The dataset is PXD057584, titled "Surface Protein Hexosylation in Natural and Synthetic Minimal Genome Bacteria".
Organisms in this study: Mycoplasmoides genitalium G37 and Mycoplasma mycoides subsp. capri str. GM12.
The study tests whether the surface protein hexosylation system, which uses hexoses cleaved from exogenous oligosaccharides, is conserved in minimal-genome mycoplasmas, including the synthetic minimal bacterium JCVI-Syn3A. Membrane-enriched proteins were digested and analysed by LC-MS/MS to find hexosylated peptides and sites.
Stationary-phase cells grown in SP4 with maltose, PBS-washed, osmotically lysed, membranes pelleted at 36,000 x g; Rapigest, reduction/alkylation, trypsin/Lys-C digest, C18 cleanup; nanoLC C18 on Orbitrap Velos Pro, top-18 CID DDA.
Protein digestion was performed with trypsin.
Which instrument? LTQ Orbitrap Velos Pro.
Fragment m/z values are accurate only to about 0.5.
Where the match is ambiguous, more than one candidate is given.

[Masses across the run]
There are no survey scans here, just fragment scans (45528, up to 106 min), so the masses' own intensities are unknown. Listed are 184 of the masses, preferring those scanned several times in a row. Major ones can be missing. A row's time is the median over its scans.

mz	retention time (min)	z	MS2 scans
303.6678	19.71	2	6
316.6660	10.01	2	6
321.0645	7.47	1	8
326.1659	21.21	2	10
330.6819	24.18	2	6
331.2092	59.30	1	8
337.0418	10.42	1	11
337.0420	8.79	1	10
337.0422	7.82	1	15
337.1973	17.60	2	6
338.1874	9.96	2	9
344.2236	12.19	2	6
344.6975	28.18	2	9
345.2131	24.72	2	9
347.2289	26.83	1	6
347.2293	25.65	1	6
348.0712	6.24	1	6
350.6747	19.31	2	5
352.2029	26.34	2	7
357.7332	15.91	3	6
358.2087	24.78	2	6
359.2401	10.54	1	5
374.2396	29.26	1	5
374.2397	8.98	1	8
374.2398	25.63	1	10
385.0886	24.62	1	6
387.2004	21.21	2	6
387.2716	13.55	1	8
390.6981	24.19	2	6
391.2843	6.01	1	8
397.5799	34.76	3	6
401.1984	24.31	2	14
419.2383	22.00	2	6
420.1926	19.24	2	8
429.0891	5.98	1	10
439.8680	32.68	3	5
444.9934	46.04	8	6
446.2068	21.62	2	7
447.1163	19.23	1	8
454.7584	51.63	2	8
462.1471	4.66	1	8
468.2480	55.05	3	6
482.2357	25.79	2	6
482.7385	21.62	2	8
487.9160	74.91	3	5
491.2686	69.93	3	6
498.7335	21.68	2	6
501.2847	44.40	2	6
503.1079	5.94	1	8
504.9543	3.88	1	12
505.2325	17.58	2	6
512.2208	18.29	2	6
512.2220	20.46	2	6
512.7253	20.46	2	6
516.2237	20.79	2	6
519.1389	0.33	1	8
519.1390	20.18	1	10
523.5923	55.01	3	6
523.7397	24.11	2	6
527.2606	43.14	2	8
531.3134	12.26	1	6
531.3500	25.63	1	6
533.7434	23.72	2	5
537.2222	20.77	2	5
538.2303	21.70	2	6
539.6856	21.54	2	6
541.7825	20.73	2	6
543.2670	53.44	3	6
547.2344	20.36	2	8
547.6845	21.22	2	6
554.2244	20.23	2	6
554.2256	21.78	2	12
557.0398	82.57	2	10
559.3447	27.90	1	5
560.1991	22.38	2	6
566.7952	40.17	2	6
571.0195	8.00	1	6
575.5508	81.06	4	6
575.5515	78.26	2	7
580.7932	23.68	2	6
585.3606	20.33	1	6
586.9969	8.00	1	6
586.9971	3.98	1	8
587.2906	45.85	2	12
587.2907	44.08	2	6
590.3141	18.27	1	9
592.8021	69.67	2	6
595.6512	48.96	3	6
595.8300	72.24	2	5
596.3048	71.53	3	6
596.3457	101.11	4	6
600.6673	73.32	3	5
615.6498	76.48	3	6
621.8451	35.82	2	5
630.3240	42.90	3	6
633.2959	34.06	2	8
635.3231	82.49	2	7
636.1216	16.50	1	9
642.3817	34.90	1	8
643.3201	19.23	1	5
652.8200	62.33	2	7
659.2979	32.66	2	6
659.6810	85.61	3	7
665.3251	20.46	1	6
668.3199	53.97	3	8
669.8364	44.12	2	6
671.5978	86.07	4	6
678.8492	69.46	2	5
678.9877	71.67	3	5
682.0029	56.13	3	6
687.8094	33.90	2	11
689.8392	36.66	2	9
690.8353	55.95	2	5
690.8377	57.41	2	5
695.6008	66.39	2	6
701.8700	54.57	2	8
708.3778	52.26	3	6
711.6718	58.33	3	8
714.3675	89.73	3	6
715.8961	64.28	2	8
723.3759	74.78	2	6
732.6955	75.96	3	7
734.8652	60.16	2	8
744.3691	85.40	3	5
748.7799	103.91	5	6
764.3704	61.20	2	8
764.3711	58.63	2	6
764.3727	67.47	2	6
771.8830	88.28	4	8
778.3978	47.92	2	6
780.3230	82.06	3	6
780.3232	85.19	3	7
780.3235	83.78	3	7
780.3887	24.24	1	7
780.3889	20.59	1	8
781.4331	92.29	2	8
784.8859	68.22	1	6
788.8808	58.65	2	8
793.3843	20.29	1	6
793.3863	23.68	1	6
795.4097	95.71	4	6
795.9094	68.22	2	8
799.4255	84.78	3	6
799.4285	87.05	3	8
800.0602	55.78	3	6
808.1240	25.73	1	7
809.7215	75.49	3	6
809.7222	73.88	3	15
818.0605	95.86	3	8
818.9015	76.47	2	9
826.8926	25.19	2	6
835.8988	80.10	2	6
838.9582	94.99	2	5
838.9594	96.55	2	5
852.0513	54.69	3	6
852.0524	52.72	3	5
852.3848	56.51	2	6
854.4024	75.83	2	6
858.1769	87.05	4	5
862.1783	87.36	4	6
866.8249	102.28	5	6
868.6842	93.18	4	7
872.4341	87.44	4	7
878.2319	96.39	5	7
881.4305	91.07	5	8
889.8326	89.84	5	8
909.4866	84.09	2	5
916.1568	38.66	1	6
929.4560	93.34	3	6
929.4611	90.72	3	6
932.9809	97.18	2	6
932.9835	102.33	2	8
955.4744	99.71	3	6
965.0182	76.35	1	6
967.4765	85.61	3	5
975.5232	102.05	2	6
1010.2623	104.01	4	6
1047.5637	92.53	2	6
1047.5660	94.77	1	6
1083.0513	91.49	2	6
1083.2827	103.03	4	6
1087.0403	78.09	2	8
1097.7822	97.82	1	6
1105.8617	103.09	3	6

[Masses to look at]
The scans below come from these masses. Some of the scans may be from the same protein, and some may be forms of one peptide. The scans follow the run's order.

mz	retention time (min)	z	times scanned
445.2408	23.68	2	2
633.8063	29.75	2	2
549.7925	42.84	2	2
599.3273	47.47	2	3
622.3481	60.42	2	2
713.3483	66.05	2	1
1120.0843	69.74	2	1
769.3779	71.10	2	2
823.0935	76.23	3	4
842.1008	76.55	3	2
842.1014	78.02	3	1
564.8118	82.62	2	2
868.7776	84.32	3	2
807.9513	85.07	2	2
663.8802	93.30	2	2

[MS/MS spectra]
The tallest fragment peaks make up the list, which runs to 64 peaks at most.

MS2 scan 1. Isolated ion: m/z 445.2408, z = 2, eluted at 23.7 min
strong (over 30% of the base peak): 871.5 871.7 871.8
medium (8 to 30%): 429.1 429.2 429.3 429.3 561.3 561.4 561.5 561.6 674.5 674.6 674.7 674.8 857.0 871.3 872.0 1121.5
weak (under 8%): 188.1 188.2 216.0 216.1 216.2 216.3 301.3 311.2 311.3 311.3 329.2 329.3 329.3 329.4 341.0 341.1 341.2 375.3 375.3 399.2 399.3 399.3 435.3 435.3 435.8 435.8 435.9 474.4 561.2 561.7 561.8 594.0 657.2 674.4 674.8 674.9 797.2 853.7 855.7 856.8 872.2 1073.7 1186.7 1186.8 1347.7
Possible sequences:
* NTISVNNK, probability 65%
Protein: Dihydrolipoyl dehydrogenase (lpdA, A0AAE2EIN0, Mycoplasma mycoides), if the peptide is right
Labelled peaks: 216.2 b2; 311.3 b3-H2O; 329.3 b3; 375.3 y3; 399.3 b4-NH3; 474.4 y4; 561.4 y5; 674.6 y6

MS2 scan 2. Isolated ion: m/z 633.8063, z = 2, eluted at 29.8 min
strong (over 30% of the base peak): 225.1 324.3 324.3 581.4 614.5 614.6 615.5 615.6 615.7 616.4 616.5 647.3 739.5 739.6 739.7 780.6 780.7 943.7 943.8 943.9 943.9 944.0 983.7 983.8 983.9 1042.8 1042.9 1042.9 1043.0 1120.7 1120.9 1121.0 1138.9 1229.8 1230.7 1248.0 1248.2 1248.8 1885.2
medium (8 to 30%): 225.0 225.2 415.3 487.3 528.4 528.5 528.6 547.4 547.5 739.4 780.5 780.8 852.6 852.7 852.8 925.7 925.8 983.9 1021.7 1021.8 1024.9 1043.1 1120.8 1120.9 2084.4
Possible sequences:
* SHVYHDIMHK, probability 90%
Protein: Dihydrolipoyl dehydrogenase (lpdA, A0AAE2EIN0, Mycoplasma mycoides)
Labelled peaks: 225.2 b2; 324.3 b3; 415.3 y3; 487.3 b4; 528.5 y4; 739.6 b6; 780.6 y6; 852.8 b7; 925.8 y7-H2O; 943.8 y7; 983.8 b8; 1024.9 y8-H2O; 1042.9 y8; 1120.9 b9

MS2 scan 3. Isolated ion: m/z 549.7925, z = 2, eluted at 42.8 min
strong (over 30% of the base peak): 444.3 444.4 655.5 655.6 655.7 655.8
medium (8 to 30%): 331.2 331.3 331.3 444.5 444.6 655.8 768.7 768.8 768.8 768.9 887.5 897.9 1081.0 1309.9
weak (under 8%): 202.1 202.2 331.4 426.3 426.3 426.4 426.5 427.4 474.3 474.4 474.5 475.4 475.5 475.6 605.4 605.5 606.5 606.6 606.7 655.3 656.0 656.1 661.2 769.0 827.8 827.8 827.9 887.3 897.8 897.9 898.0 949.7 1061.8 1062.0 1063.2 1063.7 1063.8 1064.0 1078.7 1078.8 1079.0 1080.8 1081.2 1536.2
Possible sequences: unassigned

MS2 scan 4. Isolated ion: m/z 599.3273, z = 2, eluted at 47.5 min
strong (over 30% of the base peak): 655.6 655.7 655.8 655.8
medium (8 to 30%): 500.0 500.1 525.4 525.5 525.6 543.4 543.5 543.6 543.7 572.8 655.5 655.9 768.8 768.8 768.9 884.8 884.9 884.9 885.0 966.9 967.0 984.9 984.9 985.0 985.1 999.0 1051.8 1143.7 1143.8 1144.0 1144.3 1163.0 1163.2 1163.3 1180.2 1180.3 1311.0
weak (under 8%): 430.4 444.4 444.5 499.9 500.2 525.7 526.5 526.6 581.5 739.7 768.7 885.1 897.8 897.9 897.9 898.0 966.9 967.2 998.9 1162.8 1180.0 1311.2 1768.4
Possible sequences:
* VNSEIPSPVAGK, probability 90%
Protein: Dihydrolipoyl dehydrogenase (lpdA, A0AAE2EIN0, Mycoplasma mycoides)
Labelled peaks: 430.4 b4; 525.5 b5-H2O; 543.6 b5; 655.7 y7; 768.8 y8; 897.9 y9; 966.9 y10-H2O or a10; 984.9 y10; 1051.8 b11

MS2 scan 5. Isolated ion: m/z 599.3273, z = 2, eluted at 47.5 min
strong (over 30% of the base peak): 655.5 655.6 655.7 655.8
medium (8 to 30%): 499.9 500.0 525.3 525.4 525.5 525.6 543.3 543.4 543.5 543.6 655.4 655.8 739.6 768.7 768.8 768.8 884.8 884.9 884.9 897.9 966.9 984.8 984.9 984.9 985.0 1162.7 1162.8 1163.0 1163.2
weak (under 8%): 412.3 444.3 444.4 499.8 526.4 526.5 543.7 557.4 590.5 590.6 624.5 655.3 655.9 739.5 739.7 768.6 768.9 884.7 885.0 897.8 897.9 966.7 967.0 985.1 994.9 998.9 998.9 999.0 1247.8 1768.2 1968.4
The same precursor as scan 4 and at about the same time. Shared peaks include scan 4's b5, y7, y8, y9 and y10.
Possible sequences:
* VNSEIPSPVAGK, probability 90%
Protein: Dihydrolipoyl dehydrogenase (lpdA, A0AAE2EIN0, Mycoplasma mycoides)
Labelled peaks: 412.3 b4-H2O; 525.4 b5-H2O; 543.5 b5; 590.5 precursor-H2O 2+; 655.6 y7; 768.8 y8; 897.9 y9; 966.9 y10-H2O or a10; 984.9 y10; 994.9 b10

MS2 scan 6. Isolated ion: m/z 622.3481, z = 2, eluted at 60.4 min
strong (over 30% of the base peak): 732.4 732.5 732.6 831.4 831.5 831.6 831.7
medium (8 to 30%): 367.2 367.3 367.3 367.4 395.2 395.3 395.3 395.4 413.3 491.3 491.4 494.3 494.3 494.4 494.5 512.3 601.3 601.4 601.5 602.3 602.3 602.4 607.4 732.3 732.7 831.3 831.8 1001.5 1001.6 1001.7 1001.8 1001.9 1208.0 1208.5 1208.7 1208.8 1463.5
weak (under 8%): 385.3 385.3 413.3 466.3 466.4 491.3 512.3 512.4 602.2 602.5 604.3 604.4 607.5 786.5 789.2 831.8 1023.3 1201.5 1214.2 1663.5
Possible sequences:
* ELGIVLQNTEK, probability 90%
Protein: Dihydrolipoyl dehydrogenase (lpdA, A0AAE2EIN0, Mycoplasma mycoides)
Labelled peaks: 367.2 y6 2+; 385.3 a4; 395.3 b4-H2O; 413.3 b4; 491.3 y4; 494.4 b5-H2O; 512.3 b5; 601.4 y5-H2O; 602.3 y5-NH3; 607.4 b6-H2O; 732.5 y6; 831.6 y7; 1001.7 y9

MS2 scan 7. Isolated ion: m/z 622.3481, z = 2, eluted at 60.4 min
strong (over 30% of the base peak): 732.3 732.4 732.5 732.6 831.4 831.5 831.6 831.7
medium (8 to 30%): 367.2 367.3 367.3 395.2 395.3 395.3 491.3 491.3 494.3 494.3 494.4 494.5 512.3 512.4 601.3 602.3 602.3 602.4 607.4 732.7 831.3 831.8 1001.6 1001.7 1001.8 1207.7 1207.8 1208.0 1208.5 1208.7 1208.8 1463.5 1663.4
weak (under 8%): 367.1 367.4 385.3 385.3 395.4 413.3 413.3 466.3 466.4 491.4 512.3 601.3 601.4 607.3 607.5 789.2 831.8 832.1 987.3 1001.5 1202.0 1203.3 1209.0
Same precursor as scan 6 and at about the same time. Recurring here: that scan's b4, b5, y4, y6, y6 2+, y7 and y9.
Possible sequences:
* ELGIVLQNTEK, probability 90%
Protein: Dihydrolipoyl dehydrogenase (lpdA, A0AAE2EIN0, Mycoplasma mycoides)
Labelled peaks: 367.2 y6 2+; 385.3 a4; 395.3 b4-H2O; 413.3 b4; 491.3 y4; 494.3 b5-H2O; 512.3 b5; 601.3 y5-H2O; 602.3 y5-NH3; 607.4 b6-H2O; 732.4 y6; 831.5 y7; 1001.7 y9

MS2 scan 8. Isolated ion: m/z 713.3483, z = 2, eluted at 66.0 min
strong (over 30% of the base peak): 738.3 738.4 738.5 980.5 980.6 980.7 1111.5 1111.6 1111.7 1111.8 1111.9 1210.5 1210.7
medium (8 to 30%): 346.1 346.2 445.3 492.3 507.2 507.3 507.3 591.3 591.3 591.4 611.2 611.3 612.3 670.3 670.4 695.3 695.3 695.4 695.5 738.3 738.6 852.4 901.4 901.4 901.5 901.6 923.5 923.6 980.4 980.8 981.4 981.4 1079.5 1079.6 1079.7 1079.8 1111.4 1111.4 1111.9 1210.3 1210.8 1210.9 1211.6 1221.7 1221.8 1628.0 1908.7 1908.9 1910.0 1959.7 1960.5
Possible sequences:
* EGQPLYFVETDK, probability 90%
Protein: Dihydrolipoyl dehydrogenase (lpdA, A0AAE2EIN0, Mycoplasma mycoides)
Labelled peaks: 346.2 y3-NH3; 492.3 y4; 507.3 b5-H2O; 591.3 y5; 670.3 b6-H2O; 738.4 y6; 901.5 y7; 1111.7 y9; 1221.7 y10-H2O

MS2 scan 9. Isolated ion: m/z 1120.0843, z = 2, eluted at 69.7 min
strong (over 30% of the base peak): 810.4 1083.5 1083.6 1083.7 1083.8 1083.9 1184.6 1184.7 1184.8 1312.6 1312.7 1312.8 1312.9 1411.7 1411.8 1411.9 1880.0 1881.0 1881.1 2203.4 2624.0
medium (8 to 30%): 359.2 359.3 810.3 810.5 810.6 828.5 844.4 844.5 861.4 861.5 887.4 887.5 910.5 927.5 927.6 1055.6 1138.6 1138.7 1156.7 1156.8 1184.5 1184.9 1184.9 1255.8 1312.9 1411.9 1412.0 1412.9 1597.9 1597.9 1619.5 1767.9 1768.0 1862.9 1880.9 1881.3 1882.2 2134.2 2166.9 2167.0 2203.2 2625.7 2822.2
Possible sequences:
* VVEENASVVGATPVSNDVLPSR, probability 90%
Protein: Dihydrolipoyl dehydrogenase (lpdA, A0AAE2EIN0, Mycoplasma mycoides)
Labelled peaks: 359.2 y3; 810.4 b8-H2O; 828.5 b8; 887.5 y8; 910.5 b9-NH3; 927.5 b9; 1055.6 b11; 1083.7 y10; 1138.7 b12-H2O; 1156.7 b12; 1184.7 y11; 1255.8 y12; 1312.8 y13; 1411.9 y14; 1597.9 y16; 1767.9 b18; 1862.9 b19-H2O; 1881.3 b19; 1882.2 b19 iso1

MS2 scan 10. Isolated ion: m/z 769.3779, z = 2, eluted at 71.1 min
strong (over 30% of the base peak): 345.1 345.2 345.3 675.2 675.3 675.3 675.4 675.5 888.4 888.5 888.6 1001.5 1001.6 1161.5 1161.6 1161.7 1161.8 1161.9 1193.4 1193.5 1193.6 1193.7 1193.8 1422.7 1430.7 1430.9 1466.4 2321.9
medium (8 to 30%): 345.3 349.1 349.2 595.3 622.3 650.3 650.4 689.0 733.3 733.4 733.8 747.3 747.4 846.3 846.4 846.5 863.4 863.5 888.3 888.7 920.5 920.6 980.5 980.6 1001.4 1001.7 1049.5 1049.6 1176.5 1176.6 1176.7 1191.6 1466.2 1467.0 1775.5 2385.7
Possible sequences:
* YGGVC[Carbamidomethyl]LNVGC[Carbamidomethyl]IPTK, probability 90%
Protein: Dihydrolipoyl dehydrogenase (lpdA, A0AAE2EIN0, Mycoplasma mycoides)
Labelled peaks: 345.2 y3; 349.2 a4; 622.3 a6; 650.3 b6; 675.3 y6; 747.3 b7-NH3; 846.4 b8-NH3; 863.4 b8; 888.5 y8; 920.6 b9; 1001.5 y9; 1161.7 y10; 1176.6 b11-NH3; 1193.6 b11

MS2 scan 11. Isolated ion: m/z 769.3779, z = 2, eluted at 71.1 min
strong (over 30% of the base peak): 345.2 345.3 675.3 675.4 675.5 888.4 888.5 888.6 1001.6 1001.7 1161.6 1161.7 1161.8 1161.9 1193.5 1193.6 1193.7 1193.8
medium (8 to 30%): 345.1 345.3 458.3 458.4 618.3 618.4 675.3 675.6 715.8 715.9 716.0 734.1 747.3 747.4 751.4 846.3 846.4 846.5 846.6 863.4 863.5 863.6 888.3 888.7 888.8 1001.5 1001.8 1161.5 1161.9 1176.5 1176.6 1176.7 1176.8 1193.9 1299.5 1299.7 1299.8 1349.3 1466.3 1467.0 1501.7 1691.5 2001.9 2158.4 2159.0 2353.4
Same precursor as scan 10 and at about the same time. Shared peaks include that scan's b8, b11, y3, y6, y8, y9 and y10.
Possible sequences:
* YGGVC[Carbamidomethyl]LNVGC[Carbamidomethyl]IPTK, probability 99%
Protein: Dihydrolipoyl dehydrogenase (lpdA, A0AAE2EIN0, Mycoplasma mycoides)
Labelled peaks: 345.2 y3; 458.3 y4; 618.4 y5; 675.4 y6; 747.3 b7-NH3; 846.4 b8-NH3; 863.4 b8; 888.5 y8; 1001.6 y9; 1161.7 y10; 1176.6 b11-NH3; 1193.6 b11; 1299.7 y12-H2O

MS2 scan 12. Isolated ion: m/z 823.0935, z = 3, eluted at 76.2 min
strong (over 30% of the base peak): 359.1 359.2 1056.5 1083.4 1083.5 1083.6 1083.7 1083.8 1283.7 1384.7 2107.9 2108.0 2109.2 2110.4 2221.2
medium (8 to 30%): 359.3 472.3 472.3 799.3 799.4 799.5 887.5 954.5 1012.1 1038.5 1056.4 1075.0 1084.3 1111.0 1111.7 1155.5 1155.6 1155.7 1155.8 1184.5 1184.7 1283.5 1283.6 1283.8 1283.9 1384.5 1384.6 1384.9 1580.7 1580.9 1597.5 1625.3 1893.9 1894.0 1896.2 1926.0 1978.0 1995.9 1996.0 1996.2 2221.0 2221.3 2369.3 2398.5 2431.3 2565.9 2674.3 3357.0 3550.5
Compared with scan 9, the neutral mass is about 228.10 Da heavier. Recurring here: scan 9's y3, y8 and y10. Moved by the same mass: scan 9's b8 to 1056.5 (b10 here), b9 to 1155.6 (b11 here), b11 to 1283.7 (b13 here), b12 to 1384.7 (b14 here), b18 to 1996.0 (b20 here).
Possible sequences:
* VEVVEENASVVGATPVSNDVLPSR, probability 90%
Protein: Dihydrolipoyl dehydrogenase (lpdA, A0AAE2EIN0, Mycoplasma mycoides)
Labelled peaks: 359.2 y3; 472.3 y4; 799.3 b7 or y16 2+; 887.5 y8; 1012.1 y20-H2O 2+; 1038.5 b10-H2O; 1056.5 b10; 1083.7 y10; 1111.0 y22-H2O 2+; 1155.6 b11; 1184.5 y11 or y23 2+; 1283.7 b13; 1384.7 b14; 1580.9 b16; 1894.0 y19-H2O; 1978.0 b20-H2O; 1996.0 b20

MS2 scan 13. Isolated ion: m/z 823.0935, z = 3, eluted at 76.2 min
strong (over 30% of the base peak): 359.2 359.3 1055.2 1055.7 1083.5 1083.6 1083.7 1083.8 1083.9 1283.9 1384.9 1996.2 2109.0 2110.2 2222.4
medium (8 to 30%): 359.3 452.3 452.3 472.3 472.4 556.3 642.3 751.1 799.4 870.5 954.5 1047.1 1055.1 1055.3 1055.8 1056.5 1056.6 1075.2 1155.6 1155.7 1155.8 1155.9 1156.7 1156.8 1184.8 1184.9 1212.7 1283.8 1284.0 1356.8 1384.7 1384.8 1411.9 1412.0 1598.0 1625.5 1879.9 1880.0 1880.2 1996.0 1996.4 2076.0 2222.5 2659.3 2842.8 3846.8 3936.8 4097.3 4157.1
Same precursor as scan 12 and at about the same time. Recurring here: that scan's b11, b13, b14, b20, y3, y4 and y10.
Possible sequences:
* VEVVEENASVVGATPVSNDVLPSR, probability 90%
Protein: Dihydrolipoyl dehydrogenase (lpdA, A0AAE2EIN0, Mycoplasma mycoides)
Labelled peaks: 359.3 y3; 472.4 y4; 556.3 b5; 642.3 b13 2+; 799.4 b7; 870.5 b8; 1055.2 b21 2+; 1083.7 y10; 1155.6 b11; 1184.8 y11 or y23 2+; 1212.7 b12; 1283.9 b13; 1356.8 a14; 1384.9 b14; 1412.0 y14; 1598.0 y16; 1880.0 b19-NH3; 1996.2 b20; 2109.0 b21

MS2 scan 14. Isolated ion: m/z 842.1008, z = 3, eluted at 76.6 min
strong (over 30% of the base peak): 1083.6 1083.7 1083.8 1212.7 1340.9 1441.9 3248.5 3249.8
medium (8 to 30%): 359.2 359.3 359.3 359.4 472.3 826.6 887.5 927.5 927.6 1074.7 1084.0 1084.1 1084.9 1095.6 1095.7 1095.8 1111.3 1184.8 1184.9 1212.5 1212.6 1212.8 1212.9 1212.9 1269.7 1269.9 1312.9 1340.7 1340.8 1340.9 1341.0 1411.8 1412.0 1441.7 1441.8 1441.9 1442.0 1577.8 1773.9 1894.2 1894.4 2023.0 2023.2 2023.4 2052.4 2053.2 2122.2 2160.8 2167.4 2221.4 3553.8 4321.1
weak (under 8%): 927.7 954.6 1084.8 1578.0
Possible sequences:
* [Carbamidomethyl]-VEVVEENASVVGATPVSNDVLPSR, probability 30%
Protein: Dihydrolipoyl dehydrogenase (lpdA, A0AAE2EIN0, Mycoplasma mycoides), if the peptide is right
Labelled peaks: 359.3 y3; 472.3 y4; 887.5 y8; 927.5 b8; 1074.7 b21-H2O 2+; 1083.7 y10; 1084.0 b21 2+; 1095.7 b10-H2O; 1111.3 y22-H2O 2+; 1184.8 y11 or y23 2+; 1212.7 b11; 1269.9 b12; 1312.9 y13; 1340.9 b13; 1412.0 y14; 1441.9 b14; 1894.2 y19-H2O; 2023.2 y20-H2O; 2122.2 y21-H2O; 2221.4 y22-H2O

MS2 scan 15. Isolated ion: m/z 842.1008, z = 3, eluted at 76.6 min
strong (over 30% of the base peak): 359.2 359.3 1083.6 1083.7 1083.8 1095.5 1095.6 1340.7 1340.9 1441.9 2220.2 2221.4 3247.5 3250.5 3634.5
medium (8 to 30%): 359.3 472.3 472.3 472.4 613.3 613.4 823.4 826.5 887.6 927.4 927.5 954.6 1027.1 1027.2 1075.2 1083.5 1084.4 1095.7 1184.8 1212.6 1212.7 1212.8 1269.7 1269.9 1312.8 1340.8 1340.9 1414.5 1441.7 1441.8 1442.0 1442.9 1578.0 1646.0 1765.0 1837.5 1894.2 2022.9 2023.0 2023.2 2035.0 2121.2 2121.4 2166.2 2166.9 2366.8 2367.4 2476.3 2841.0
Possible sequences:
* [Carbamidomethyl]-VEVVEENASVVGATPVSNDVLPSR, probability 35%
Protein: Dihydrolipoyl dehydrogenase (lpdA, A0AAE2EIN0, Mycoplasma mycoides), if the peptide is right
Labelled peaks: 359.3 y3; 472.3 y4; 613.4 b5; 887.6 y8; 927.5 b8; 1027.1 b20 2+; 1083.7 y10; 1095.5 b10-H2O; 1184.8 y23 2+ or y11; 1212.7 b11; 1269.7 b12; 1312.8 y13; 1340.9 b13; 1441.9 b14; 1765.0 y18-H2O; 2023.0 y20-H2O; 2035.0 b20-H2O; 2166.2 b21

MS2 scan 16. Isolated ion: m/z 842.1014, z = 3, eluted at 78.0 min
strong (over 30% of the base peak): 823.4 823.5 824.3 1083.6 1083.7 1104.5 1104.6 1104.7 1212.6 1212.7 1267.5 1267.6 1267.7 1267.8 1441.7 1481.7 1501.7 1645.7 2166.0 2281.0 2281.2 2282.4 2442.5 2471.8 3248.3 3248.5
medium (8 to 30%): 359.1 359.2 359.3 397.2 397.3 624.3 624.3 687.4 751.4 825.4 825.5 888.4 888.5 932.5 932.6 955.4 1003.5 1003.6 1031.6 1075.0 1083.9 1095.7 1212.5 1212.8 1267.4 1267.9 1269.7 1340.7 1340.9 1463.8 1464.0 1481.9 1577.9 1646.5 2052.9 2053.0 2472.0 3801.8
Possible sequences:
* [Carbamidomethyl]-VEVVEENASVVGATPVSNDVLPSR, probability 40%
Protein: Dihydrolipoyl dehydrogenase (lpdA, A0AAE2EIN0, Mycoplasma mycoides), if the peptide is right
Labelled peaks: 359.2 y3; 1075.0 b21-H2O 2+ or b21-NH3 2+; 1083.6 y10; 1083.9 b21 2+; 1095.7 b10-H2O; 1212.7 b11; 1269.7 b12; 1340.7 b13; 1441.7 b14; 2053.0 b20; 2166.0 b21

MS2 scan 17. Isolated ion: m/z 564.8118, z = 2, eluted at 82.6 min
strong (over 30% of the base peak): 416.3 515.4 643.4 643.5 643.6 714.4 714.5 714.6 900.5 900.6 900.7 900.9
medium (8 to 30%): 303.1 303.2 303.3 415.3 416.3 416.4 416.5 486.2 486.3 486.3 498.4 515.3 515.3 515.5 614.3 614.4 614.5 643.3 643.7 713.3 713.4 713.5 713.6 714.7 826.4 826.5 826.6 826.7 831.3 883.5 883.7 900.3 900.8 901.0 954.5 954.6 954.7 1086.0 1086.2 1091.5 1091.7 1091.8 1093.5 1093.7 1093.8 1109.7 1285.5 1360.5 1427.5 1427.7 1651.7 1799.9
Possible sequences:
* IDWAQVLQR, probability 99%
Protein: Dihydrolipoyl dehydrogenase (lpdA, A0AAE2EIN0, Mycoplasma mycoides)
Labelled peaks: 303.2 y2; 415.3 b3; 416.3 y3; 486.3 b4; 498.4 y4-NH3; 515.4 y4; 614.4 b5; 643.5 y5; 713.5 b6; 714.5 y6; 826.6 b7; 883.5 y7-NH3; 900.7 y7; 954.6 b8

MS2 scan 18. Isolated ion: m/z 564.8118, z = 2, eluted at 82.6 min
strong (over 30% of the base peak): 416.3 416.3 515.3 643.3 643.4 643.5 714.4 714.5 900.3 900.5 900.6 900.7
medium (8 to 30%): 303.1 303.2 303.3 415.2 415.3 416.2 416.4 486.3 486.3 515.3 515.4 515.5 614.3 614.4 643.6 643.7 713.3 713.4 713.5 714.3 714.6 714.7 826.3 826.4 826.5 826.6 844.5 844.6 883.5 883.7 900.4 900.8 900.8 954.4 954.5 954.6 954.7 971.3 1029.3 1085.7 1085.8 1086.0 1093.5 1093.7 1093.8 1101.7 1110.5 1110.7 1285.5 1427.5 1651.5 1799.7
Same precursor as scan 17 and at about the same time. The peaks in common include that scan's b7, b8, y2, y3, y4, y5, y6 and y7.
Possible sequences:
* IDWAQVLQR, probability 99%
Protein: Dihydrolipoyl dehydrogenase (lpdA, A0AAE2EIN0, Mycoplasma mycoides)
Labelled peaks: 303.2 y2; 415.3 b3; 416.3 y3; 486.3 b4; 515.3 y4; 614.3 b5; 643.4 y5; 713.4 b6; 714.4 y6; 826.5 b7; 883.5 y7-NH3; 900.5 y7; 954.6 b8

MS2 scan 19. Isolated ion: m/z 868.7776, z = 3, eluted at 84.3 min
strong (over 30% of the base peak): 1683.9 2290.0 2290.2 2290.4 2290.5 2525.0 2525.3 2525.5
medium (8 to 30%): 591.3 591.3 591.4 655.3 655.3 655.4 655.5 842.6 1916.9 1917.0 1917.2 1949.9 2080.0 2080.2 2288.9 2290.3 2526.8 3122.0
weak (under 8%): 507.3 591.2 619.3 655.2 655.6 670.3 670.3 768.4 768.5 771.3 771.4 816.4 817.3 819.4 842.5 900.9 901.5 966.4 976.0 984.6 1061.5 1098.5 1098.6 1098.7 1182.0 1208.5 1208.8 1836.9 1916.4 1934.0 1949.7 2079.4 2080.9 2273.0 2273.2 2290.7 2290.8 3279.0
Against scan 8, this peptide measures about 1178.63 Da heavier. Shifted by that mass: that scan's y6 to 1917.0 (y18 here), y7 to 2080.0 (y19 here), y9 to 2290.2 (y21 here).
Possible sequences:
* EGQPLYFVETDKVNSEIPSPVAGK, probability 90%
Protein: Dihydrolipoyl dehydrogenase (lpdA, A0AAE2EIN0, Mycoplasma mycoides)
Labelled peaks: 507.3 b5-H2O; 655.3 y7; 670.3 b6-H2O; 768.5 y8; 771.3 y15 2+; 984.6 y10; 1098.7 y11; 1836.9 b16; 1917.0 y18; 1949.9 b17; 2080.0 y19; 2273.2 y21-NH3; 2290.2 y21

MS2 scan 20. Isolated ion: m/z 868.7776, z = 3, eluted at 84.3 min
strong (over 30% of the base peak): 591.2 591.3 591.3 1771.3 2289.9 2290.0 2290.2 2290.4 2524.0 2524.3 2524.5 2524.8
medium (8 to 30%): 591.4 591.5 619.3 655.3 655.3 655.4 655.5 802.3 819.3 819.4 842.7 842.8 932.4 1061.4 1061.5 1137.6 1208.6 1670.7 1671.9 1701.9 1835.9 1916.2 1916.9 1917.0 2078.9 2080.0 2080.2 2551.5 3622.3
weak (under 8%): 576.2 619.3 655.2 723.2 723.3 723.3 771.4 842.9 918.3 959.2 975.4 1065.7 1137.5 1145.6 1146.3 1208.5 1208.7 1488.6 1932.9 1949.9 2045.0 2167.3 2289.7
The same precursor as scan 19 and at about the same time. Shared peaks include that scan's b17, y7, y15 2+, y18, y19 and y21.
Possible sequences:
* EGQPLYFVETDKVNSEIPSPVAGK, probability 90%
Protein: Dihydrolipoyl dehydrogenase (lpdA, A0AAE2EIN0, Mycoplasma mycoides)
Labelled peaks: 655.3 y7; 771.4 y15 2+; 802.3 b14-NH3 2+ or b14-H2O 2+; 959.2 y18 2+; 975.4 b17 2+; 1145.6 y21 2+; 1488.6 b13-H2O; 1670.7 y16; 1917.0 y18; 1932.9 b17-NH3; 1949.9 b17; 2080.0 y19; 2290.0 y21

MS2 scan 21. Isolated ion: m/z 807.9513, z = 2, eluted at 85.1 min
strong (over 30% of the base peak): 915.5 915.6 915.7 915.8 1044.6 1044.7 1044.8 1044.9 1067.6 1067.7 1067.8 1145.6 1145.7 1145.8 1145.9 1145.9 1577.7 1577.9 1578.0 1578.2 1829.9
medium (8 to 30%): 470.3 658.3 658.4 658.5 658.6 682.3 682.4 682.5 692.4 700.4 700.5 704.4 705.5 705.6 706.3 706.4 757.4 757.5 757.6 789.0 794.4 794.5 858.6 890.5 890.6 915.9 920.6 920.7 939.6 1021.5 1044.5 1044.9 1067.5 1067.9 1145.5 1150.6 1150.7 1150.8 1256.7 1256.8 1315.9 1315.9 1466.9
Possible sequences:
* IGEGLTEGTVAEVLVK, probability 90%
Protein: Dihydrolipoyl dehydrogenase (lpdA, A0AAE2EIN0, Mycoplasma mycoides)
Labelled peaks: 470.3 b5; 658.5 y6; 682.4 b7-H2O; 700.4 b7; 757.6 y7; 858.6 y8 or b9; 915.7 y9; 939.6 b10-H2O; 1044.7 y10; 1145.8 y11; 1256.7 b13; 1315.9 y13

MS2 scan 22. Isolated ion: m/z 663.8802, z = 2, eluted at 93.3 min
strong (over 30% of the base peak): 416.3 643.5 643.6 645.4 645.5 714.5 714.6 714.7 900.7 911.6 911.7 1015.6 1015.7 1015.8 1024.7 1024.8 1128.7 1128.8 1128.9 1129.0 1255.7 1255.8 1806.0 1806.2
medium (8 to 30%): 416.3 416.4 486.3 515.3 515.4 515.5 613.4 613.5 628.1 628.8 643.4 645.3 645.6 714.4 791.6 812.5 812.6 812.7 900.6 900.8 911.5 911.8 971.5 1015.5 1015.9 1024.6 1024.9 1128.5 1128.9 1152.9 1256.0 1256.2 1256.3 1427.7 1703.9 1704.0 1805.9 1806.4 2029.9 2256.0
Relative to scan 17, this peptide measures about 198.14 Da heavier. Shared peaks include that scan's y3, y4, y5, y6 and y7. Moved by the same mass: that scan's b3 to 613.5 (b5 here), b5 to 812.6 (b7 here), b6 to 911.6 (b8 here), b7 to 1024.8 (b9 here), b8 to 1152.9 (b10 here).
Possible sequences:
* VVIDWAQVLQR, probability 90%
Protein: Dihydrolipoyl dehydrogenase (lpdA, A0AAE2EIN0, Mycoplasma mycoides)
Labelled peaks: 416.3 y3; 515.4 y4; 613.5 b5; 643.5 y5; 714.6 y6; 812.6 b7; 900.7 y7; 911.6 b8; 1015.7 y8; 1024.8 b9; 1128.9 y9; 1152.9 b10

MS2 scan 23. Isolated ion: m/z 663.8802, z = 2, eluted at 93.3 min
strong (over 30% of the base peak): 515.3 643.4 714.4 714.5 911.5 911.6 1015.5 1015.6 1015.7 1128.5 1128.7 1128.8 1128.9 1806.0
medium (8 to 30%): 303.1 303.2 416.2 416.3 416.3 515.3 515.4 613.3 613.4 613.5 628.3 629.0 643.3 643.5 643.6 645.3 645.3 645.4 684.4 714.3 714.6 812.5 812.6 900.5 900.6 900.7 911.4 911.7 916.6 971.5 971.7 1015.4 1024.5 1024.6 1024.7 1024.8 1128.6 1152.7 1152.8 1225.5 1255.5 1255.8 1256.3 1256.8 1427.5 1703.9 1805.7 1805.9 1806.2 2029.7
The same precursor as scan 22 and at about the same time. Recurring here: that scan's b10, y3, y4, y5, y6, y7, y8 and y9.
Possible sequences:
* VVIDWAQVLQR, probability 99%
Protein: Dihydrolipoyl dehydrogenase (lpdA, A0AAE2EIN0, Mycoplasma mycoides)
Labelled peaks: 303.2 y2; 416.3 y3; 515.3 y4; 613.4 b5; 643.4 y5; 684.4 b6; 714.5 y6; 812.5 b7; 900.6 y7; 911.6 b8; 1015.6 y8; 1024.6 b9; 1128.7 y9; 1152.7 b10

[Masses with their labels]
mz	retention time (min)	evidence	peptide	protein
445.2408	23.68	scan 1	NTISVNNK (uncertain)	lpdA, if the peptide is right
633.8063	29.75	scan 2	SHVYHDIMHK	lpdA
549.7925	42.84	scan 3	not assigned	-
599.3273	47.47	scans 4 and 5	VNSEIPSPVAGK	lpdA
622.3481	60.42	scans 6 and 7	ELGIVLQNTEK	lpdA
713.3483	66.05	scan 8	EGQPLYFVETDK	lpdA
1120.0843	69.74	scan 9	VVEENASVVGATPVSNDVLPSR	lpdA
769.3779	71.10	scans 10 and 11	YGGVC[Carbamidomethyl]LNVGC[Carbamidomethyl]IPTK	lpdA
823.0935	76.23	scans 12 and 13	VEVVEENASVVGATPVSNDVLPSR	lpdA
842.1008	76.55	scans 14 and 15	[Carbamidomethyl]-VEVVEENASVVGATPVSNDVLPSR (only a guess)	lpdA, if the peptide is right
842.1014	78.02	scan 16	[Carbamidomethyl]-VEVVEENASVVGATPVSNDVLPSR (only a guess)	lpdA, if the peptide is right
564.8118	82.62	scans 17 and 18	IDWAQVLQR	lpdA
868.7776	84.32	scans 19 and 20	EGQPLYFVETDKVNSEIPSPVAGK	lpdA
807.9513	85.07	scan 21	IGEGLTEGTVAEVLVK	lpdA
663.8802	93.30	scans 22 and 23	VVIDWAQVLQR	lpdA

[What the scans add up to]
- Scans 2, 4, 5, 6, 7, 8, 9, 10, 11, 12, 13, 17, 18, 19, 20, 21, 22 and 23: 11 peptides of Dihydrolipoyl dehydrogenase (lpdA, A0AAE2EIN0, Mycoplasma mycoides). These scans cover residues 9-24, 31-54, 88-111, 163-176, 182-191 and 194-215 of its 595 residues. Scans 1, 14, 15 and 16 may belong here too.